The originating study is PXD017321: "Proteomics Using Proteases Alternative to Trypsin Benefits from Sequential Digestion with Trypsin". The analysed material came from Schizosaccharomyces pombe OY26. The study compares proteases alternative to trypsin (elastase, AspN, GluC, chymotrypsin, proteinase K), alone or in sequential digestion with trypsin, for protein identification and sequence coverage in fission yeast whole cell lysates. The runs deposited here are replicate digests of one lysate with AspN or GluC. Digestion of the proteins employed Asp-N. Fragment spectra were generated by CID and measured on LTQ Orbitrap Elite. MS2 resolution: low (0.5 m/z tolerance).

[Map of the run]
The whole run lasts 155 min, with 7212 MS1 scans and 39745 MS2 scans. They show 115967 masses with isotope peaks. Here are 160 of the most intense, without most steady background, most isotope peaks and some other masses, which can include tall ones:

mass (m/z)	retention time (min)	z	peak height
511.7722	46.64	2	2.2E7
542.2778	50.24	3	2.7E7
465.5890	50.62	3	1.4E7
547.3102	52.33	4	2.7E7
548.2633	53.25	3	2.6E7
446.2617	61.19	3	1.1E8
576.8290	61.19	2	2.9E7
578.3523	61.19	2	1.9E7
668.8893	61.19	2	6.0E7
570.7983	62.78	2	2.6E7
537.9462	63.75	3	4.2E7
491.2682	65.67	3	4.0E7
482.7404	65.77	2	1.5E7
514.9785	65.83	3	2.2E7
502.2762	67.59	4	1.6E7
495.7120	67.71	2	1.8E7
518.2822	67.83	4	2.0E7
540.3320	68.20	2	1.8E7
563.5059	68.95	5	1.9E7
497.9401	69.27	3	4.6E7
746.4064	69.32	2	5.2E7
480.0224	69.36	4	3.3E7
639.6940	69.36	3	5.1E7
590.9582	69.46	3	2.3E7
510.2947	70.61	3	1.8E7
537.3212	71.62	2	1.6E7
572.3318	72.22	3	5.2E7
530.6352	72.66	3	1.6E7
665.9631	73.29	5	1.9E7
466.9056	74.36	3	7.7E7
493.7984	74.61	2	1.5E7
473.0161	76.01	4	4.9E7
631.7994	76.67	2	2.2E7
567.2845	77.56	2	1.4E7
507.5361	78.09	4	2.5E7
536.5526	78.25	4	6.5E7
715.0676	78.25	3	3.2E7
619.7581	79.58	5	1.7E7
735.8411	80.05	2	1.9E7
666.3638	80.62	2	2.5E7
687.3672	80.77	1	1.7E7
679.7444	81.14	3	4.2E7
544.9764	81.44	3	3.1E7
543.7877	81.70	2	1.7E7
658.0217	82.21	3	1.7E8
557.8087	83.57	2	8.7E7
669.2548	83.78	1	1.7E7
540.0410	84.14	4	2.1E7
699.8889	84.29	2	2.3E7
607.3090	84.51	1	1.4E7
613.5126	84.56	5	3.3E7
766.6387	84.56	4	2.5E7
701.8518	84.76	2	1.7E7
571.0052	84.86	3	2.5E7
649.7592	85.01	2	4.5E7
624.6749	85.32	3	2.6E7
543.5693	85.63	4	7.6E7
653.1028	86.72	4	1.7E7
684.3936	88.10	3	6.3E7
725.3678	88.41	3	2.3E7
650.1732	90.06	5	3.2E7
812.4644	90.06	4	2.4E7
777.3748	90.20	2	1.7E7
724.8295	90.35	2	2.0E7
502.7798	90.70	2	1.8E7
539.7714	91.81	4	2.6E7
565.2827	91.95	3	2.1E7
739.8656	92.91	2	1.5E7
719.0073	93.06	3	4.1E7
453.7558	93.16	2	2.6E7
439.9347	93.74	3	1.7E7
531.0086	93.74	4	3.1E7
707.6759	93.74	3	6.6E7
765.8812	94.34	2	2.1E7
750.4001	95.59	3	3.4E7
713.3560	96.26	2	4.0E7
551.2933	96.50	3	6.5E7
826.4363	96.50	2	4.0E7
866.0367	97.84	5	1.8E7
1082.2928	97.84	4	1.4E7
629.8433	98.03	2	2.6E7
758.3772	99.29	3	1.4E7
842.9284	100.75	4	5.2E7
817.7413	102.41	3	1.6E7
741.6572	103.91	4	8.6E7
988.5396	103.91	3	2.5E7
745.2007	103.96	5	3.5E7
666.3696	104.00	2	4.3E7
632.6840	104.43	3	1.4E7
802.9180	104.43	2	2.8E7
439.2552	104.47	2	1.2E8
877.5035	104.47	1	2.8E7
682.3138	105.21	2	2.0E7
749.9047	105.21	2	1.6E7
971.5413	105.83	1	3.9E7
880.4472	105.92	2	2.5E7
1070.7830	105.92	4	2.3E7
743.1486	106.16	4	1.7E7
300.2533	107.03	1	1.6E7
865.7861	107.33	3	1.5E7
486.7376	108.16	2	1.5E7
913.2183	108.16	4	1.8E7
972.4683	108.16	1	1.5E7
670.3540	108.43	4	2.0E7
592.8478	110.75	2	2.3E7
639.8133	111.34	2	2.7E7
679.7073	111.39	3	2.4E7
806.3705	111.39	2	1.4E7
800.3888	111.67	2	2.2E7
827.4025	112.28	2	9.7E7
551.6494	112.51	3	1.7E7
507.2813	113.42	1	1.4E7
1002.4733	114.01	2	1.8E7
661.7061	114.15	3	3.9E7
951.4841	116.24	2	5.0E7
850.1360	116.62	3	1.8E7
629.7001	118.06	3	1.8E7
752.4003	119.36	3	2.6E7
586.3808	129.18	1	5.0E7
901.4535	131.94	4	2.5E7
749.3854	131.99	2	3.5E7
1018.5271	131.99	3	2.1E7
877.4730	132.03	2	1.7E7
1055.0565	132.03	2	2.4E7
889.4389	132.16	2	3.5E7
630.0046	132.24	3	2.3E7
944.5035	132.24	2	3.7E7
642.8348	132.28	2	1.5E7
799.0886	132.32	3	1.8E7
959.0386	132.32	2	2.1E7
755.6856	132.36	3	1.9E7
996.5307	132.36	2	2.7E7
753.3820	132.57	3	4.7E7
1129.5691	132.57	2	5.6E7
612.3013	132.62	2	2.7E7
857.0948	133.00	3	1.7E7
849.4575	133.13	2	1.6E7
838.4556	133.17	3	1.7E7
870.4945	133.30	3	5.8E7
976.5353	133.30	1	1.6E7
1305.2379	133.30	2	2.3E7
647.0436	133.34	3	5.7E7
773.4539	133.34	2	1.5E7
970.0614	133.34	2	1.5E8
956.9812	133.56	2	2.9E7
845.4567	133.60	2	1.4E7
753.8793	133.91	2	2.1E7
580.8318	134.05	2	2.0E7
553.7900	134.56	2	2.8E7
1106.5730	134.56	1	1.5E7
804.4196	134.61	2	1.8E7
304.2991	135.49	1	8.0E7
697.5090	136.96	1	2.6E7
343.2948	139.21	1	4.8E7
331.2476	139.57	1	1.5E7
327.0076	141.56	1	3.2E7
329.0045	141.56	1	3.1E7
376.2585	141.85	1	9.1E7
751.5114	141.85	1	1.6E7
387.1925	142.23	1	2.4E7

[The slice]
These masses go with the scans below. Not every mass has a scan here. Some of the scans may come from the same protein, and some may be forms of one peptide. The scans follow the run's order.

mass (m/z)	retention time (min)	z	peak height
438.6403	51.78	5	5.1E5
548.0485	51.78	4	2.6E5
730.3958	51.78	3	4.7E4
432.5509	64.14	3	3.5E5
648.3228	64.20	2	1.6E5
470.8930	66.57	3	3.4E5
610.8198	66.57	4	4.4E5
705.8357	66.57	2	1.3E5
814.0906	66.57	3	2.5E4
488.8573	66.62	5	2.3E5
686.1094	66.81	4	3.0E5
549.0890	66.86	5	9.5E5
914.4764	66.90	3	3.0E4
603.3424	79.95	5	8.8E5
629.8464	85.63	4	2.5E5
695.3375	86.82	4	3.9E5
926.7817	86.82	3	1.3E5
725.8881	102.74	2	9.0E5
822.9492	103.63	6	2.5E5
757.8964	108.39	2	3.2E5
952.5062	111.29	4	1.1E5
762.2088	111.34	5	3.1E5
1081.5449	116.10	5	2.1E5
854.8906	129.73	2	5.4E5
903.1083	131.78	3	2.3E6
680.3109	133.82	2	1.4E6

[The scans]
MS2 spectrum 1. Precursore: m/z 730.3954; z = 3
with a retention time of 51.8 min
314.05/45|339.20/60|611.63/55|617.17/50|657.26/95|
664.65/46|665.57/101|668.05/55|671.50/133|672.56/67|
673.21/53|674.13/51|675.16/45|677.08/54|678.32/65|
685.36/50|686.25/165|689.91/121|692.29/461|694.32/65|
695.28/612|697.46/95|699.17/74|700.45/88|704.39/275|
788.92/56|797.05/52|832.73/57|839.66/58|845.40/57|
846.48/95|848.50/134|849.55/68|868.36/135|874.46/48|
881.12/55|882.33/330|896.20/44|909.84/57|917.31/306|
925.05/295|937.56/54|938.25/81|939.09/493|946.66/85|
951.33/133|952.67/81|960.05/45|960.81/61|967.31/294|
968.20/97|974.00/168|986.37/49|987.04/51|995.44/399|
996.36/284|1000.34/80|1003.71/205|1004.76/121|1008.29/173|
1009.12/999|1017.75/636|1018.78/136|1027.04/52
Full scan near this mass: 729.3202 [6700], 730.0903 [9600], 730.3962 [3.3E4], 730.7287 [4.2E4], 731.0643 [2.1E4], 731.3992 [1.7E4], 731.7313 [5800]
Possible peptides:
* DKLHANLC(+57.02)RNRTLVAIGTH (firm)
Fragment assignments:
y3 +GTH: 314.05
y15^2: 848.50
y16^2 +H: 917.31
y17^2 +L: 974.00
y18^3 +K: 692.29
b11^2: 689.91
b13^2 +TL: 797.05
b14^2 +V: 846.48
b15^2 +A: 882.33
b17^2 +IG: 967.31
b18^2 +T: 1017.75
b3-H2O: 339.20

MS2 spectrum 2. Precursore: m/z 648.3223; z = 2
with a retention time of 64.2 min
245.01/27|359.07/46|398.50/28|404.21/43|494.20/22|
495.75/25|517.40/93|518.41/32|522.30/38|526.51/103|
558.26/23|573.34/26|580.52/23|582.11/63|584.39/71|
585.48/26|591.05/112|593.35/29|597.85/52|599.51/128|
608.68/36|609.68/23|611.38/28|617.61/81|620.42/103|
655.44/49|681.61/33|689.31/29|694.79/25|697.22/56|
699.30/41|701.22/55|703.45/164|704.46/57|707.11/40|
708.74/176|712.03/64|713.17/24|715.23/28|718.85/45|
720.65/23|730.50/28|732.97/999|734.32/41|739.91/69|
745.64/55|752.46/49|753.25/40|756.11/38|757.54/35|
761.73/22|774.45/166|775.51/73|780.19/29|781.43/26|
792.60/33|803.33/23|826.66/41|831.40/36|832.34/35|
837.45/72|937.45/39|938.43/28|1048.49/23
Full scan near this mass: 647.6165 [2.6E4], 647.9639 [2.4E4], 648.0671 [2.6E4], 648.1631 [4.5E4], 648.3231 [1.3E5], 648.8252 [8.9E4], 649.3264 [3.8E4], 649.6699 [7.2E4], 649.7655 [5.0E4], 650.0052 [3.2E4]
Possible peptides:
* DENYAWLRKT (firm)
Fragment assignments:
y3 +RKT: 404.21
y4 +L: 517.40
y5 +W: 703.45
y6 +A: 774.45
y7 +Y: 937.45
y8^2 +N: 526.51
y9^2 +E: 591.05
b2 +DE: 245.01
b3 +N: 359.07
b4 +Y: 522.30
b5 +A: 593.35
b8 +WLR: 1048.49
a4: 494.20
y4 iso1: 518.41
y5 iso1: 704.46
y6 iso1: 775.51
y7 iso1: 938.43

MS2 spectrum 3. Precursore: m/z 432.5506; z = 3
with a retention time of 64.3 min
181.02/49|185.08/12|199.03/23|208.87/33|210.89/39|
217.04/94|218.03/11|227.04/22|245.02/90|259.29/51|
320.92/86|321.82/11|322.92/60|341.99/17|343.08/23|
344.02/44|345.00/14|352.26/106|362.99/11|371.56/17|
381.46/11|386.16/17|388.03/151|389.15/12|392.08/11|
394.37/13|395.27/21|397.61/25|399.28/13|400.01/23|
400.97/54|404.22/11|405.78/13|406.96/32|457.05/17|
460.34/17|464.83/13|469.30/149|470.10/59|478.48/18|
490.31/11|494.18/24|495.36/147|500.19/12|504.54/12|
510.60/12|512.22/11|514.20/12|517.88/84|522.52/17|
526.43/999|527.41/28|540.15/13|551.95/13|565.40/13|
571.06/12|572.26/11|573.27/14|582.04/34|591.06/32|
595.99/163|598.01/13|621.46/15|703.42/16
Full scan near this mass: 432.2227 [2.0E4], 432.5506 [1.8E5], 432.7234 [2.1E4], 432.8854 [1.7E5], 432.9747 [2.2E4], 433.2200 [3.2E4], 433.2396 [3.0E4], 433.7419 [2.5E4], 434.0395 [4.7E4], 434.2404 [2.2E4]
Same neutral mass as scan 2, in a different charge state and at about the same time. Recurring here: scan 2's b2, y8^2 and y9^2.
Possible peptides:
* DENYAWLRKT (firm)
Fragment assignments:
y5^2: 352.26
y6^2 +A: 388.03
y7^2 +Y: 469.30
y8^2 +N: 526.43
y9^2 +E: 591.06
b2 +DE: 245.02
b2-H2O: 227.04
a2: 217.04

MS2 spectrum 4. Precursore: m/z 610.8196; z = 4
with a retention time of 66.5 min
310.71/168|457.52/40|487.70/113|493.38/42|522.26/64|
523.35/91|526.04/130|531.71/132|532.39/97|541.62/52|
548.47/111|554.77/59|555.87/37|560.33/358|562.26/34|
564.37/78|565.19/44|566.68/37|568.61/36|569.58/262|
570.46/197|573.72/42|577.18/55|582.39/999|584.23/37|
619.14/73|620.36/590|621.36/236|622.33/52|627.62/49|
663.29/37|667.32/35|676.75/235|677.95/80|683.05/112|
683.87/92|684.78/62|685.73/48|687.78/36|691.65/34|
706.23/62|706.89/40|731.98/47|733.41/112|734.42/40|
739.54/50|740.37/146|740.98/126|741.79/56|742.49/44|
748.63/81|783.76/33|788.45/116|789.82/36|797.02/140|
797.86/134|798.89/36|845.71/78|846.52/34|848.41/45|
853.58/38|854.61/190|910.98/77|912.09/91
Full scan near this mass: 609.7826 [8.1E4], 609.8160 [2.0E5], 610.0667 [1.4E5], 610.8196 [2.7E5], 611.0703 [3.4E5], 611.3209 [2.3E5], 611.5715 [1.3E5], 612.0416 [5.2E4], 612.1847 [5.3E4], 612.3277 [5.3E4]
Possible peptides:
* DPERSPSERPSLKIDIPANRY (good)
Fragment assignments:
y4: 523.35
y5 +P: 620.36
y5^2: 310.71
y6 +I: 733.41
y7 +D: 848.41
b12^2: 676.75
b13^2 +K: 740.37
b14^2 +I: 797.02
b15^2 +D: 854.61
y5 iso1: 621.36
y6 iso1: 734.42

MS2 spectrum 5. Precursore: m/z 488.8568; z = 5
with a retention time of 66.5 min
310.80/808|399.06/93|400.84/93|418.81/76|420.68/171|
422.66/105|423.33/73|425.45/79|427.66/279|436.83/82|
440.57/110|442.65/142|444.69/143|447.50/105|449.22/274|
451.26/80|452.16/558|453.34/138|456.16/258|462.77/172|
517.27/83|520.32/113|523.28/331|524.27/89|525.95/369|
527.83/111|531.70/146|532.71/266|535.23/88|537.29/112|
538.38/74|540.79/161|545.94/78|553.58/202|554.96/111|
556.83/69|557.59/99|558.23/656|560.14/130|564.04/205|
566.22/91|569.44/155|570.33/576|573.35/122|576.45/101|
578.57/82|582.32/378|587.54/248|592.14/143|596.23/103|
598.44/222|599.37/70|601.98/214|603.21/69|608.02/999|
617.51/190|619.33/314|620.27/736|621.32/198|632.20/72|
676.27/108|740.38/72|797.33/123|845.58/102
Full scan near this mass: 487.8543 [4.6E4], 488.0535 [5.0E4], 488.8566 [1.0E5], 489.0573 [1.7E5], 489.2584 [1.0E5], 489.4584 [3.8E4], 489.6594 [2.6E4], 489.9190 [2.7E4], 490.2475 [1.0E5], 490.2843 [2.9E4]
The same neutral mass as scan 4, at another charge and at about the same time. The peaks in common include scan 4's b12^2, b13^2, y4, y5 and y5^2.
Possible peptides:
* DPERSPSERPSLKIDIPANRY (firm)
Fragment assignments:
y3 +NRY: 452.16
y4 +A: 523.28
y5 +P: 620.27
y5^2: 310.80
y10^2: 601.98
y14^3: 558.23
b9^2: 527.83
b10^2 +P: 576.45
b12^2 +SL: 676.27
b13^2 +K: 740.38
b15^3 +ID: 570.33
b16^3 +I: 608.02
y3 iso1: 453.34
y4 iso1: 524.27
y5 iso1: 621.32

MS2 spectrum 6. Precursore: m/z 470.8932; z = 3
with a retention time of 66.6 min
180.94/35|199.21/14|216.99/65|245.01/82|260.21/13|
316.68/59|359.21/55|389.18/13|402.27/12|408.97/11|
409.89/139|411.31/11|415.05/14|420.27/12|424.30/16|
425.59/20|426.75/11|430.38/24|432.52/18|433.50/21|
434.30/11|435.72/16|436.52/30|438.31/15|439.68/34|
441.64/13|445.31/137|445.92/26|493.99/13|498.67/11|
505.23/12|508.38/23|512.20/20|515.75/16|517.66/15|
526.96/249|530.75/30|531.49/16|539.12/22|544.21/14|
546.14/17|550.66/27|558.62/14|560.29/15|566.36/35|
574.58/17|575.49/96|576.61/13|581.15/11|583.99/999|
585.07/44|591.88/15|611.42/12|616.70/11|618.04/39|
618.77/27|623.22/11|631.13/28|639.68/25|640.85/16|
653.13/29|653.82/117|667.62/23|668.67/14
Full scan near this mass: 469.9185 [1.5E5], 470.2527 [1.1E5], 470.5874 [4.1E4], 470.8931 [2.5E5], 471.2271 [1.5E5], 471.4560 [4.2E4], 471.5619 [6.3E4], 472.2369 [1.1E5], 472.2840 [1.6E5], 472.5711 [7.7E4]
Against scan 2, this peptide measures about 115.03 Da heavier. Recurring here: that scan's b2 and b3. Shifted by that mass, divided by the ion's charge: scan 2's y8^2 to 583.99 (y9^2 here).
Possible peptides:
* DENYAWLRKTD (firm)
Fragment assignments:
y5^2: 316.68
y6^2 +W: 409.89
y7^2 +A: 445.31
y8^2 +Y: 526.96
y9^2 +N: 583.99
b2 +DE: 245.01
b3 +N: 359.21

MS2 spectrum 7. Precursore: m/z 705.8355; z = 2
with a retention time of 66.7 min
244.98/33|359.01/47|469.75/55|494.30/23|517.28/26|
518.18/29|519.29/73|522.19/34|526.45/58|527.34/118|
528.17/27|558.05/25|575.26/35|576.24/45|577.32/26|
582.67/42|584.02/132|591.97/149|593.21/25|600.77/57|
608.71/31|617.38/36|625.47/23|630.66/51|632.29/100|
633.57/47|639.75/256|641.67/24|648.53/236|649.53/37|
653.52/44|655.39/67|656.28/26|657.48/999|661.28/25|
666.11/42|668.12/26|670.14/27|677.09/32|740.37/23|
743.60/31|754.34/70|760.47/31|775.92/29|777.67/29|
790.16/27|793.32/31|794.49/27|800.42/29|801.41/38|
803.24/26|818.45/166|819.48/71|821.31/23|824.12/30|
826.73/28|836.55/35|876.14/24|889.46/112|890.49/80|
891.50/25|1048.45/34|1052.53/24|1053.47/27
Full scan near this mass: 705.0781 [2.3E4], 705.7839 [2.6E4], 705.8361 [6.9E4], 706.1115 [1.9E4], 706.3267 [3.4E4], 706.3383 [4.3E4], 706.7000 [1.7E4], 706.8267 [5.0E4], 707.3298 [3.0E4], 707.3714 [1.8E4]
Same neutral mass as scan 6, in a different charge state and at about the same time. Recurring here: that scan's b2, b3 and y9^2.
Possible peptides:
* DENYAWLRKTD (firm)
Fragment assignments:
y4: 519.29
y5 +L: 632.29
y6 +W: 818.45
y7 +A: 889.46
y8 +Y: 1052.53
y9^2 +N: 584.02
y10^2 +E: 648.53
b2 +DE: 244.98
b3 +N: 359.01
b4 +Y: 522.19
b5 +A: 593.21
b8 +WLR: 1048.45
y6-H2O: 800.42
y6-NH3: 801.41
b5-NH3: 576.24
y6 iso1: 819.48
y7 iso1: 890.49

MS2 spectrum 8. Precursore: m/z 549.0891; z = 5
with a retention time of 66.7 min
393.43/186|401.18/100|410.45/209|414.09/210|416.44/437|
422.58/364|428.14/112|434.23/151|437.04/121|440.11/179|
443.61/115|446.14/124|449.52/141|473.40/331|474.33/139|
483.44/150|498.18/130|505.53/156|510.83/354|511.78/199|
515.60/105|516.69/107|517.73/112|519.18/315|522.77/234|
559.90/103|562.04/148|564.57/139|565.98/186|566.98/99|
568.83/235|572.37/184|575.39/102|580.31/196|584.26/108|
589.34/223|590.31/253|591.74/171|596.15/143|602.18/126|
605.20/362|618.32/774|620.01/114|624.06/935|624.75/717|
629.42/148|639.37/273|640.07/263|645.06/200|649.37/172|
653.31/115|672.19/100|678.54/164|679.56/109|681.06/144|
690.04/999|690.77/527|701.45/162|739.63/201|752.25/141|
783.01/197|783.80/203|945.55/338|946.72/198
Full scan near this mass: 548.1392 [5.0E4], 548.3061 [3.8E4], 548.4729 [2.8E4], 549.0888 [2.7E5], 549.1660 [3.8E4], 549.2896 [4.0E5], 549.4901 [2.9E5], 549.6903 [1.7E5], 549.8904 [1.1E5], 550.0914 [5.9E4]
Possible peptides:
* DNLKHTYPAHSVTFGKPFEVNRLA (firm)
Fragment assignments:
y4: 473.40
y5 +V: 572.37
y6 +E: 701.45
y8 +PF: 945.55
y12^2: 690.04
y13^2 +V: 739.63
y14^2 +S: 783.01
b5-H2O: 590.31
y4 iso1: 474.33
y8 iso1: 946.72

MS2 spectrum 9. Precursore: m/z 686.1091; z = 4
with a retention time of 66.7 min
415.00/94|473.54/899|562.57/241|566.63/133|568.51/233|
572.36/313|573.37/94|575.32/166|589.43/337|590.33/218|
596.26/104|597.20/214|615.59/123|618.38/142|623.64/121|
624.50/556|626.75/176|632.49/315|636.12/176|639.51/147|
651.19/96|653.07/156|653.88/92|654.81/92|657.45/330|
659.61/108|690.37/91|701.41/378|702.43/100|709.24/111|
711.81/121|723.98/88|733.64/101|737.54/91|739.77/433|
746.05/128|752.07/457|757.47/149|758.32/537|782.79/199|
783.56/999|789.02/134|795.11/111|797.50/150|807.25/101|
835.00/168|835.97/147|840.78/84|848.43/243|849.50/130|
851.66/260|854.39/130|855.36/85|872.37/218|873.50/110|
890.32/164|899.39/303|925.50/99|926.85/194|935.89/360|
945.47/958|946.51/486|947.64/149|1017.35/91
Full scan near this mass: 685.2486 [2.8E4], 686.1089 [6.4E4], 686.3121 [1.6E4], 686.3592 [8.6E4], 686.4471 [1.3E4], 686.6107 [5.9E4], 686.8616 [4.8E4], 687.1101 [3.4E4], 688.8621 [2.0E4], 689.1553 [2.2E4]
The same neutral mass as scan 8, at another charge and at about the same time. Shared peaks include that scan's y5, y6, y8 and y13^2.
Possible peptides:
* DNLKHTYPAHSVTFGKPFEVNRLA (firm)
Fragment assignments:
y5: 572.36
y6 +E: 701.41
y7 +F: 848.43
y8 +P: 945.47
y11^2 +FGK: 639.51
y13^2 +VT: 739.77
y15^2 +HS: 851.66
y17^2 +PA: 935.89
b7: 872.37
b10^2 +PAH: 589.43
b15^2: 835.00
b16^2 +K: 899.39
b7-H2O: 854.39
y5 iso1: 573.37
y6 iso1: 702.43
y7 iso1: 849.50
b7 iso1: 873.50
y8 iso1: 946.51

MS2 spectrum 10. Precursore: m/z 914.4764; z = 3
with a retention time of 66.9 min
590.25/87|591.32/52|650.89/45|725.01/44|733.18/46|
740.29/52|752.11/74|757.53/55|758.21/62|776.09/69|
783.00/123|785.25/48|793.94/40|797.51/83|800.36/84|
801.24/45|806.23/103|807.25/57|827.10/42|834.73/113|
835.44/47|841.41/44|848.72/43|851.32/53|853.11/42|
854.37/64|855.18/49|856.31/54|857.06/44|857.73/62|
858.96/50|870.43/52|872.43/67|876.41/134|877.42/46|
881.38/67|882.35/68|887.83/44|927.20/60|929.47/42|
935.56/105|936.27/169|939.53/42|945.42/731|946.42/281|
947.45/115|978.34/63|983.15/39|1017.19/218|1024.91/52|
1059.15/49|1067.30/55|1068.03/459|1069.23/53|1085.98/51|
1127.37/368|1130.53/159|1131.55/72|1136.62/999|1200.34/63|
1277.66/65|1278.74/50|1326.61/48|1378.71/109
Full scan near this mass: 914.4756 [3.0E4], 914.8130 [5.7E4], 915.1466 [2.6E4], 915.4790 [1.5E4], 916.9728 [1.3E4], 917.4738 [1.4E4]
The same neutral mass as scan 9, in a different charge state and at about the same time. The peaks in common include that scan's b7, b15^2, y8 and y17^2.
Possible peptides:
* DNLKHTYPAHSVTFGKPFEVNRLA (firm)
Fragment assignments:
y8: 945.42
y10 +GK: 1130.53
y11 +F: 1277.66
y12 +T: 1378.71
y14^2 +SV: 783.00
y17^2 +PAH: 935.56
y18^2 +Y: 1017.19
y19^2 +T: 1068.03
y21^3 +KH: 800.36
y23^3 +NL: 876.41
b7: 872.43
b14^2: 806.23
b15^2 +G: 834.73
b23^2: 1326.61
b5-H2O: 590.25
b7-H2O: 854.37
b14-H2O^2: 797.51
y8 iso1: 946.42
y10 iso1: 1131.55
y11 iso1: 1278.74

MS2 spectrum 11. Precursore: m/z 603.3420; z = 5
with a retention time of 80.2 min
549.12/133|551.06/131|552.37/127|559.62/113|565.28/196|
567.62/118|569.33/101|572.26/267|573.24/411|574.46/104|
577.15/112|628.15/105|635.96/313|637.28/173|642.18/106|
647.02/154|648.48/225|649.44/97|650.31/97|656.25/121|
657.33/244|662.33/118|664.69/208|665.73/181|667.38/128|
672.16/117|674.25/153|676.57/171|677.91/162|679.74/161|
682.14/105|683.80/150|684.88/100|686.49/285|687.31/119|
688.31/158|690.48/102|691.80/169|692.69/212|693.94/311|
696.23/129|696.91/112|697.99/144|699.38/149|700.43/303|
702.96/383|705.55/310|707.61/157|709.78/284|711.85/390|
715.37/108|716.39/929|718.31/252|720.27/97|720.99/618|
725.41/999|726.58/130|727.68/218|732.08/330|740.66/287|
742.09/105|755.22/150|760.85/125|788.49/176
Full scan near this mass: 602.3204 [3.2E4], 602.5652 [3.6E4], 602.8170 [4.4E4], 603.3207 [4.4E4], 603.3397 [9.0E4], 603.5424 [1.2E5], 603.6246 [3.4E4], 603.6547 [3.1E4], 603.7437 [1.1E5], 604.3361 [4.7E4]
Possible peptides: unidentified

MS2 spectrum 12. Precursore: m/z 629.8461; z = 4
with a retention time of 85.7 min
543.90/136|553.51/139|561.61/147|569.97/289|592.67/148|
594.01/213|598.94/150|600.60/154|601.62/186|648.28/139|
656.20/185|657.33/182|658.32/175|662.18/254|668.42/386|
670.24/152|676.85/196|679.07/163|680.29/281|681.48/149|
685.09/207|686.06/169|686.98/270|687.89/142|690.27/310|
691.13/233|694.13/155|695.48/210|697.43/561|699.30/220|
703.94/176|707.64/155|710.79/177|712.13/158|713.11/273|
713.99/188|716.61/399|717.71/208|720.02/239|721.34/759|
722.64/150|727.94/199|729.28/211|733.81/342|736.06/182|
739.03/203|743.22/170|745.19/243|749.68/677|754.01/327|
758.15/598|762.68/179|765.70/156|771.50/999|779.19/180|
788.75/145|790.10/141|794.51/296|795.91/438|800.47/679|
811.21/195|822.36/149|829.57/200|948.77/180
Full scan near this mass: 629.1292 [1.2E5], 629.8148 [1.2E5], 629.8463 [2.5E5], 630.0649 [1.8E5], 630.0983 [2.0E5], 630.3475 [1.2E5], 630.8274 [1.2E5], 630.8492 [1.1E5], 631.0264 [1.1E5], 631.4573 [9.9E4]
Possible peptides:
* DAKRRVC(+57.02)SLPPIINSEFSKISV (good)
Fragment assignments:
y6: 680.29
b12^2: 697.43
b13^2 +I: 754.01
b14^2 +N: 811.21
b19^3: 733.81
y6 iso1: 681.48

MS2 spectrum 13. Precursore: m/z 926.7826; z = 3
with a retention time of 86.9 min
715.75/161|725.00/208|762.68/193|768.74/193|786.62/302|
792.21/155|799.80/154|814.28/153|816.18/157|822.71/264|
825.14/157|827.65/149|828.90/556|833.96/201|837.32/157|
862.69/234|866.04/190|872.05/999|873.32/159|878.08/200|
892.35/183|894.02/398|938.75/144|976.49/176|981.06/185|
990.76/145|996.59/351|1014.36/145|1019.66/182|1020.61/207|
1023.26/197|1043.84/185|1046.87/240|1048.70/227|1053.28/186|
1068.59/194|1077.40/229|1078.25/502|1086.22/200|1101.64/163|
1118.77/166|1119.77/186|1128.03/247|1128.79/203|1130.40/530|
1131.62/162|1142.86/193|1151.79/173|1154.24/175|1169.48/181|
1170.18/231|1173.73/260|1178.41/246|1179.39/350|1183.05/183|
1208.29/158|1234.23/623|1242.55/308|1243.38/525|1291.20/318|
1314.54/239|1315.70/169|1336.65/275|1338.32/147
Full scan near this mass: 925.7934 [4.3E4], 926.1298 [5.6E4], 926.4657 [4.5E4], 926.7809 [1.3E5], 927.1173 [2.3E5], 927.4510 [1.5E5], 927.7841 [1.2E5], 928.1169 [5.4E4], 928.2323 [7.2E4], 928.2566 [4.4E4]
Possible peptides:
* PTISC(+57.02)DKEELYKALGREYTTQEF (firm)
Fragment assignments:
y9: 1130.40
y10 +L: 1243.38
y11 +A: 1314.54
y17^2: 1053.28
y20^2 +SC(+57.02)D: 1234.23
b11: 1336.65
b14^2 +KAL: 825.14
b18^2: 1077.40
b19^2 +T: 1128.03
b20^2 +T: 1178.41
b21^2 +Q: 1242.55
b21^3: 828.90
b22^3 +E: 872.05
y11 iso1: 1315.70

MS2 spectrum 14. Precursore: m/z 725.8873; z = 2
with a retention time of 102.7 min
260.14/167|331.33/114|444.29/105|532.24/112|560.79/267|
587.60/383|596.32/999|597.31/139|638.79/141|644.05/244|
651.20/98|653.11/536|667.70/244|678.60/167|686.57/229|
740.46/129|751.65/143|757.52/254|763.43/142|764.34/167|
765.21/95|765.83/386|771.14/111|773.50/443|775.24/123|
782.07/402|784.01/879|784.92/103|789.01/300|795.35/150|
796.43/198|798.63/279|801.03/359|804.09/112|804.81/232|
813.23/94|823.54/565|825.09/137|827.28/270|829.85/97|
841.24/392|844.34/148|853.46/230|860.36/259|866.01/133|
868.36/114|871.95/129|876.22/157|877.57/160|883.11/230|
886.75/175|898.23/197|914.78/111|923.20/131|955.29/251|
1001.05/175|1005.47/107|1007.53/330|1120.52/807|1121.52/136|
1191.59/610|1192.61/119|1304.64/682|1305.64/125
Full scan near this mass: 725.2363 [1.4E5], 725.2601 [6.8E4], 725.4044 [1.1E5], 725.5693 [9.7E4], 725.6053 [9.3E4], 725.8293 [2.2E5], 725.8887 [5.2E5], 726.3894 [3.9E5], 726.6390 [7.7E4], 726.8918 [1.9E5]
Possible peptides:
* DPIRYQSFIALQ (firm)
Fragment assignments:
y2 +LQ: 260.14
y4 +IA: 444.29
b6: 773.50
b7 +S: 860.36
b8 +F: 1007.53
b9 +I: 1120.52
b9^2: 560.79
b10 +A: 1191.59
b10^2: 596.32
b11 +L: 1304.64
b11^2: 653.11
b9 iso1: 1121.52
b10 iso1: 1192.61
b11 iso1: 1305.64

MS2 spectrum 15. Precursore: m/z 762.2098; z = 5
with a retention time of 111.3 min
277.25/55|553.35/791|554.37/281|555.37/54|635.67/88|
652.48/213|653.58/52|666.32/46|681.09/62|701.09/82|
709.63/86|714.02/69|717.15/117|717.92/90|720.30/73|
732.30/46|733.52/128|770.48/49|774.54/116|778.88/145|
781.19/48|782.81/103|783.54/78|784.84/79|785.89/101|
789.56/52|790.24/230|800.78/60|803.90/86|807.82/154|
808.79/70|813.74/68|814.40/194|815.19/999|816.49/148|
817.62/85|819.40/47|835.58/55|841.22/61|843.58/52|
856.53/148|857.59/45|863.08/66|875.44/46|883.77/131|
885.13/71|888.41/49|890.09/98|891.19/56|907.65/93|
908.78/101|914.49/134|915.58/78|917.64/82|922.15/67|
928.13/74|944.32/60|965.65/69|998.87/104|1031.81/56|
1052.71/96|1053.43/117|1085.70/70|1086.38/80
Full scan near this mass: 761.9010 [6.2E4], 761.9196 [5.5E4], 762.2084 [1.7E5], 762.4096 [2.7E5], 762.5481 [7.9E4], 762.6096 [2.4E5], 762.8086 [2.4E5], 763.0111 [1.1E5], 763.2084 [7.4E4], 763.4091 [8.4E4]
Possible peptides:
* DEIC(+57.02)HLLTRMMLTAKPNPNDSKTLLVYVPPLRA (good)
Fragment assignments:
y5: 553.35
y5^2: 277.25
y6 +V: 652.48
y7 +Y: 815.19
y8 +V: 914.49
b11^2: 701.09
b15^2: 907.65
b23^3: 890.09
y5 iso1: 554.37
y6 iso1: 653.58
y8 iso1: 915.58

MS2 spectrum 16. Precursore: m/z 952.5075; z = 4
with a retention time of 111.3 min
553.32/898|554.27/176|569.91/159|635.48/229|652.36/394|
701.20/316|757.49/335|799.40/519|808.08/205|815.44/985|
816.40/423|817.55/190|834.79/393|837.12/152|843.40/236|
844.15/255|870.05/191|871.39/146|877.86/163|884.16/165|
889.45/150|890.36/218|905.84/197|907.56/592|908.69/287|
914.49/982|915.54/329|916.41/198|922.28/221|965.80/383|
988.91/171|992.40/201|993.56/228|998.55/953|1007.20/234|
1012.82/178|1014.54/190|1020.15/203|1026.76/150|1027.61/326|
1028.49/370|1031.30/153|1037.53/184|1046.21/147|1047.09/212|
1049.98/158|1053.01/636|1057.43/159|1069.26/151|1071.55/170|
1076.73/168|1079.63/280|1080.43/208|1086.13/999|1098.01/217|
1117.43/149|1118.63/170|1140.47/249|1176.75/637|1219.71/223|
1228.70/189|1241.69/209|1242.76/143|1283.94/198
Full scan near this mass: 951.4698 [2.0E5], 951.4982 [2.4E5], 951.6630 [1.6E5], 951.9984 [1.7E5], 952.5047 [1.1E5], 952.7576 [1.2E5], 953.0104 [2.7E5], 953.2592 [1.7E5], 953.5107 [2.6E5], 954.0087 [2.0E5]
The same neutral mass as scan 15, at another charge and at about the same time. Recurring here: that scan's b15^2, y5, y6, y7 and y8.
Possible peptides:
* DEIC(+57.02)HLLTRMMLTAKPNPNDSKTLLVYVPPLRA (firm)
Fragment assignments:
y5: 553.32
y6 +V: 652.36
y7 +Y: 815.44
y8 +V: 914.49
y9 +L: 1027.61
y11 +TL: 1241.69
b9^2: 569.91
b12^2 +MML: 757.49
b13^2 +T: 808.08
b15^2 +AK: 907.56
b19^2: 1118.63
b21^2 +DS: 1219.71
b22^2 +K: 1283.94
b14^2 or y15^2: 843.40
y5 iso1: 554.27
y7 iso1: 816.40
y8 iso1: 915.54
y11 iso1: 1242.76

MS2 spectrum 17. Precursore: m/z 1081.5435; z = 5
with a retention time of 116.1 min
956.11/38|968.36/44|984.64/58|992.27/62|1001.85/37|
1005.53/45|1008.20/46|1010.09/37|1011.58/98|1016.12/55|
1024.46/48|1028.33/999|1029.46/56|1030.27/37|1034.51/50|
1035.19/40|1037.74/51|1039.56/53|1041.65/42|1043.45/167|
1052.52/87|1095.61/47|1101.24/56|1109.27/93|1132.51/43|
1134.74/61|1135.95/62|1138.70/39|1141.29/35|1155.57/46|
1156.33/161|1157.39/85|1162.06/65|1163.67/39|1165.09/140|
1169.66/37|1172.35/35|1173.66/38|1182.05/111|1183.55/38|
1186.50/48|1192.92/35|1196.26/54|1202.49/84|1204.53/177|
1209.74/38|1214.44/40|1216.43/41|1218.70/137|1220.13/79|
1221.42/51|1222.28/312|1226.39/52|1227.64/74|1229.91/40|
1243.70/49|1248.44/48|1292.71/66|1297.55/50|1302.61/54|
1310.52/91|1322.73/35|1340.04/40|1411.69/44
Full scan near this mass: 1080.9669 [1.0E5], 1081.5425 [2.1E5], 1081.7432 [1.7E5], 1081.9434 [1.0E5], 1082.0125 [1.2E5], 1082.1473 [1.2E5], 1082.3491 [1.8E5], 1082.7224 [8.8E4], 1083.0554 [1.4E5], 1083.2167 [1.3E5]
Possible peptides: unassigned

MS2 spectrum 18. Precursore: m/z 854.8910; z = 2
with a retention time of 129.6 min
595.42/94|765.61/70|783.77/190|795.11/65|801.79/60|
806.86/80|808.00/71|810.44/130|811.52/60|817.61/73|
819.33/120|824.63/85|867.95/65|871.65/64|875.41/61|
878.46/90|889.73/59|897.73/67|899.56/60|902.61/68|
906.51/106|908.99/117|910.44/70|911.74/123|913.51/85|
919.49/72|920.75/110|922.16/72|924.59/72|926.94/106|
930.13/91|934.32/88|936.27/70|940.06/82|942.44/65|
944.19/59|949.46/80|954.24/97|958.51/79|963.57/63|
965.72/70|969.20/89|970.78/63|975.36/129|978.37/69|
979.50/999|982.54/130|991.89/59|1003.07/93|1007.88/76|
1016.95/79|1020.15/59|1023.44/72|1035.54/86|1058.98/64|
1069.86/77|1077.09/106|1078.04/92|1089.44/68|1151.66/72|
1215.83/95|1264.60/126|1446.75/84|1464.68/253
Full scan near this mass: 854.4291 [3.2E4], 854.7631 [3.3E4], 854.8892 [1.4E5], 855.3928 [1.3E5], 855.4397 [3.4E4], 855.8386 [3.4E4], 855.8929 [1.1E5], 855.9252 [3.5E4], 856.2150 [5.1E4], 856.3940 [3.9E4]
Possible peptides:
* DIDYLNEAC(+57.02)GLSLPE (good)
Fragment assignments:
y9: 975.36
y10 +N: 1089.44
b8: 934.32
b11 +C(+57.02)GL: 1264.60
b13 +SL: 1464.68
b13-H2O: 1446.75

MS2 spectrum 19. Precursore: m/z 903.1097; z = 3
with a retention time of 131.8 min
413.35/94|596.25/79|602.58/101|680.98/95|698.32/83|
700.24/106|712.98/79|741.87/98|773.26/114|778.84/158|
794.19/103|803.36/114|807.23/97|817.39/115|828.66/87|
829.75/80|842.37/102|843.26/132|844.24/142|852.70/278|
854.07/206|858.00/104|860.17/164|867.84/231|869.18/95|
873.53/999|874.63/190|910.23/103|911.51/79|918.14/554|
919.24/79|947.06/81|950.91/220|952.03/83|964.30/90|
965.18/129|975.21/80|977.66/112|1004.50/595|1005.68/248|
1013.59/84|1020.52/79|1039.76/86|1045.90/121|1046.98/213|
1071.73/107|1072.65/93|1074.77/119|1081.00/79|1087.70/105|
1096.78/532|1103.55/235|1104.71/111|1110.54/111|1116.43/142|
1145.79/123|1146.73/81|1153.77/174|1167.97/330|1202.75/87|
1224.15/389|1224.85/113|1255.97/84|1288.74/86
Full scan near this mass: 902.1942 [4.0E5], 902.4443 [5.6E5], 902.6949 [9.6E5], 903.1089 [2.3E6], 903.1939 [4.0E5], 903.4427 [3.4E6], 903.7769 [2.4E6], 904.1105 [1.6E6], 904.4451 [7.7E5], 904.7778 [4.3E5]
Possible peptides:
* DIIRNEVAYAGWSEVMPFILC(+57.02)SH (good)
Fragment assignments:
y7: 873.53
y8 +M: 1004.50
y9 +V: 1103.55
y14^2: 817.39
b8: 911.51
b9 +Y: 1074.77
b10 +A: 1145.79
b11 +G: 1202.75
b14^2 +WSE: 803.36
b15^2 +V: 852.70
b16^2 +M: 918.14
b19^2 +PFI: 1096.78
y17-H2O^2: 975.21
b14-H2O^2: 794.19
b21-H2O^2: 1224.15
y7 iso1: 874.63
y8 iso1: 1005.68
y9 iso1: 1104.71
b10 iso1: 1146.73

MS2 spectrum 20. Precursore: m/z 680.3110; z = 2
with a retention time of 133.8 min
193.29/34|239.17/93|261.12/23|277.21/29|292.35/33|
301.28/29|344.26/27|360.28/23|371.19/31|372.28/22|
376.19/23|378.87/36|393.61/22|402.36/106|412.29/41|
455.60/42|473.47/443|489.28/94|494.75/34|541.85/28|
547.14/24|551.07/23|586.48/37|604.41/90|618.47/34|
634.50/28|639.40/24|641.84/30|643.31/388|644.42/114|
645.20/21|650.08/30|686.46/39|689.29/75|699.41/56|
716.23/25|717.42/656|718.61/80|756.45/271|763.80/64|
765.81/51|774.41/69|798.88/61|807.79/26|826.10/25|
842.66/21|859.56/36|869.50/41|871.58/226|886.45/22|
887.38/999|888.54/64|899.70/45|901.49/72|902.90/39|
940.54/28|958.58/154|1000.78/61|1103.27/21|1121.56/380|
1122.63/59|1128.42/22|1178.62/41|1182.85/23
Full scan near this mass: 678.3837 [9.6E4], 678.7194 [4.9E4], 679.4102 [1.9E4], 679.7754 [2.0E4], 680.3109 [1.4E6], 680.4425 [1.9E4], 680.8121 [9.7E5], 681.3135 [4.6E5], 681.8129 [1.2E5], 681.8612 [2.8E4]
Possible peptides:
* DIMEDLGIAYGY (firm)
Fragment assignments:
y2 +GY: 239.17
y3 +Y: 402.36
y4 +A: 473.47
y6 +GI: 643.31
y7 +L: 756.45
y8 +D: 871.58
b3 +DIM: 360.28
b4 +E: 489.28
b5 +D: 604.41
b6 +L: 717.42
b7 +G: 774.41
b8 +I: 887.38
b9 +A: 958.58
b10 +Y: 1121.56
b11 +G: 1178.62
b6-H2O: 699.41
b8-H2O: 869.50
b9-H2O: 940.54
y6 iso1: 644.42
b6 iso1: 718.61
b8 iso1: 888.54
b10 iso1: 1122.63

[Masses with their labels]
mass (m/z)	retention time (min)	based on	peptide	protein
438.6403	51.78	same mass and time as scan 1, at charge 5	DKLHANLC(+57.02)RNRTLVAIGTH	frs1
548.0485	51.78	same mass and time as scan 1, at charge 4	DKLHANLC(+57.02)RNRTLVAIGTH	frs1
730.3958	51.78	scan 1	DKLHANLC(+57.02)RNRTLVAIGTH	frs1
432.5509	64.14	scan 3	DENYAWLRKT	frs1
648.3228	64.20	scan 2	DENYAWLRKT	frs1
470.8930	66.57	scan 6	DENYAWLRKTD	frs1
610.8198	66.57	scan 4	DPERSPSERPSLKIDIPANRY	frs1
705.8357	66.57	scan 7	DENYAWLRKTD	frs1
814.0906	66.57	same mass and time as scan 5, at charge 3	DPERSPSERPSLKIDIPANRY	frs1
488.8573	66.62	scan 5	DPERSPSERPSLKIDIPANRY	frs1
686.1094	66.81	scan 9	DNLKHTYPAHSVTFGKPFEVNRLA	frs1
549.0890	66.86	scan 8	DNLKHTYPAHSVTFGKPFEVNRLA	frs1
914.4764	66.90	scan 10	DNLKHTYPAHSVTFGKPFEVNRLA	frs1
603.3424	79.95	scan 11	no label	-
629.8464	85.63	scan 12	DAKRRVC(+57.02)SLPPIINSEFSKISV	frs1
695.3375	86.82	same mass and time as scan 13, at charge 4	PTISC(+57.02)DKEELYKALGREYTTQEF	frs1
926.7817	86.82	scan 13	PTISC(+57.02)DKEELYKALGREYTTQEF	frs1
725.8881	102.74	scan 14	DPIRYQSFIALQ	frs1
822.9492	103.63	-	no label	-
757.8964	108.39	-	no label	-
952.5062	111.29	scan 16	DEIC(+57.02)HLLTRMMLTAKPNPNDSKTLLVYVPPLRA	frs1
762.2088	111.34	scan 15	DEIC(+57.02)HLLTRMMLTAKPNPNDSKTLLVYVPPLRA	frs1
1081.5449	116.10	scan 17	no label	-
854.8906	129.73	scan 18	DIDYLNEAC(+57.02)GLSLPE	frs1
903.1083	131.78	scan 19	DIIRNEVAYAGWSEVMPFILC(+57.02)SH	frs1
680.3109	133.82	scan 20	DIMEDLGIAYGY	frs1

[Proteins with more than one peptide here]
- Scans 1, 2, 3, 4, 5, 6, 7, 8, 9, 10, 12, 13, 14, 15, 16, 18, 19 and 20: 12 peptides of Phenylalanine--tRNA ligase beta subunit (frs1, O42849). These scans cover residues 2-24, 42-62, 119-149, 212-233, 298-345 and 352-421 of its 589 residues.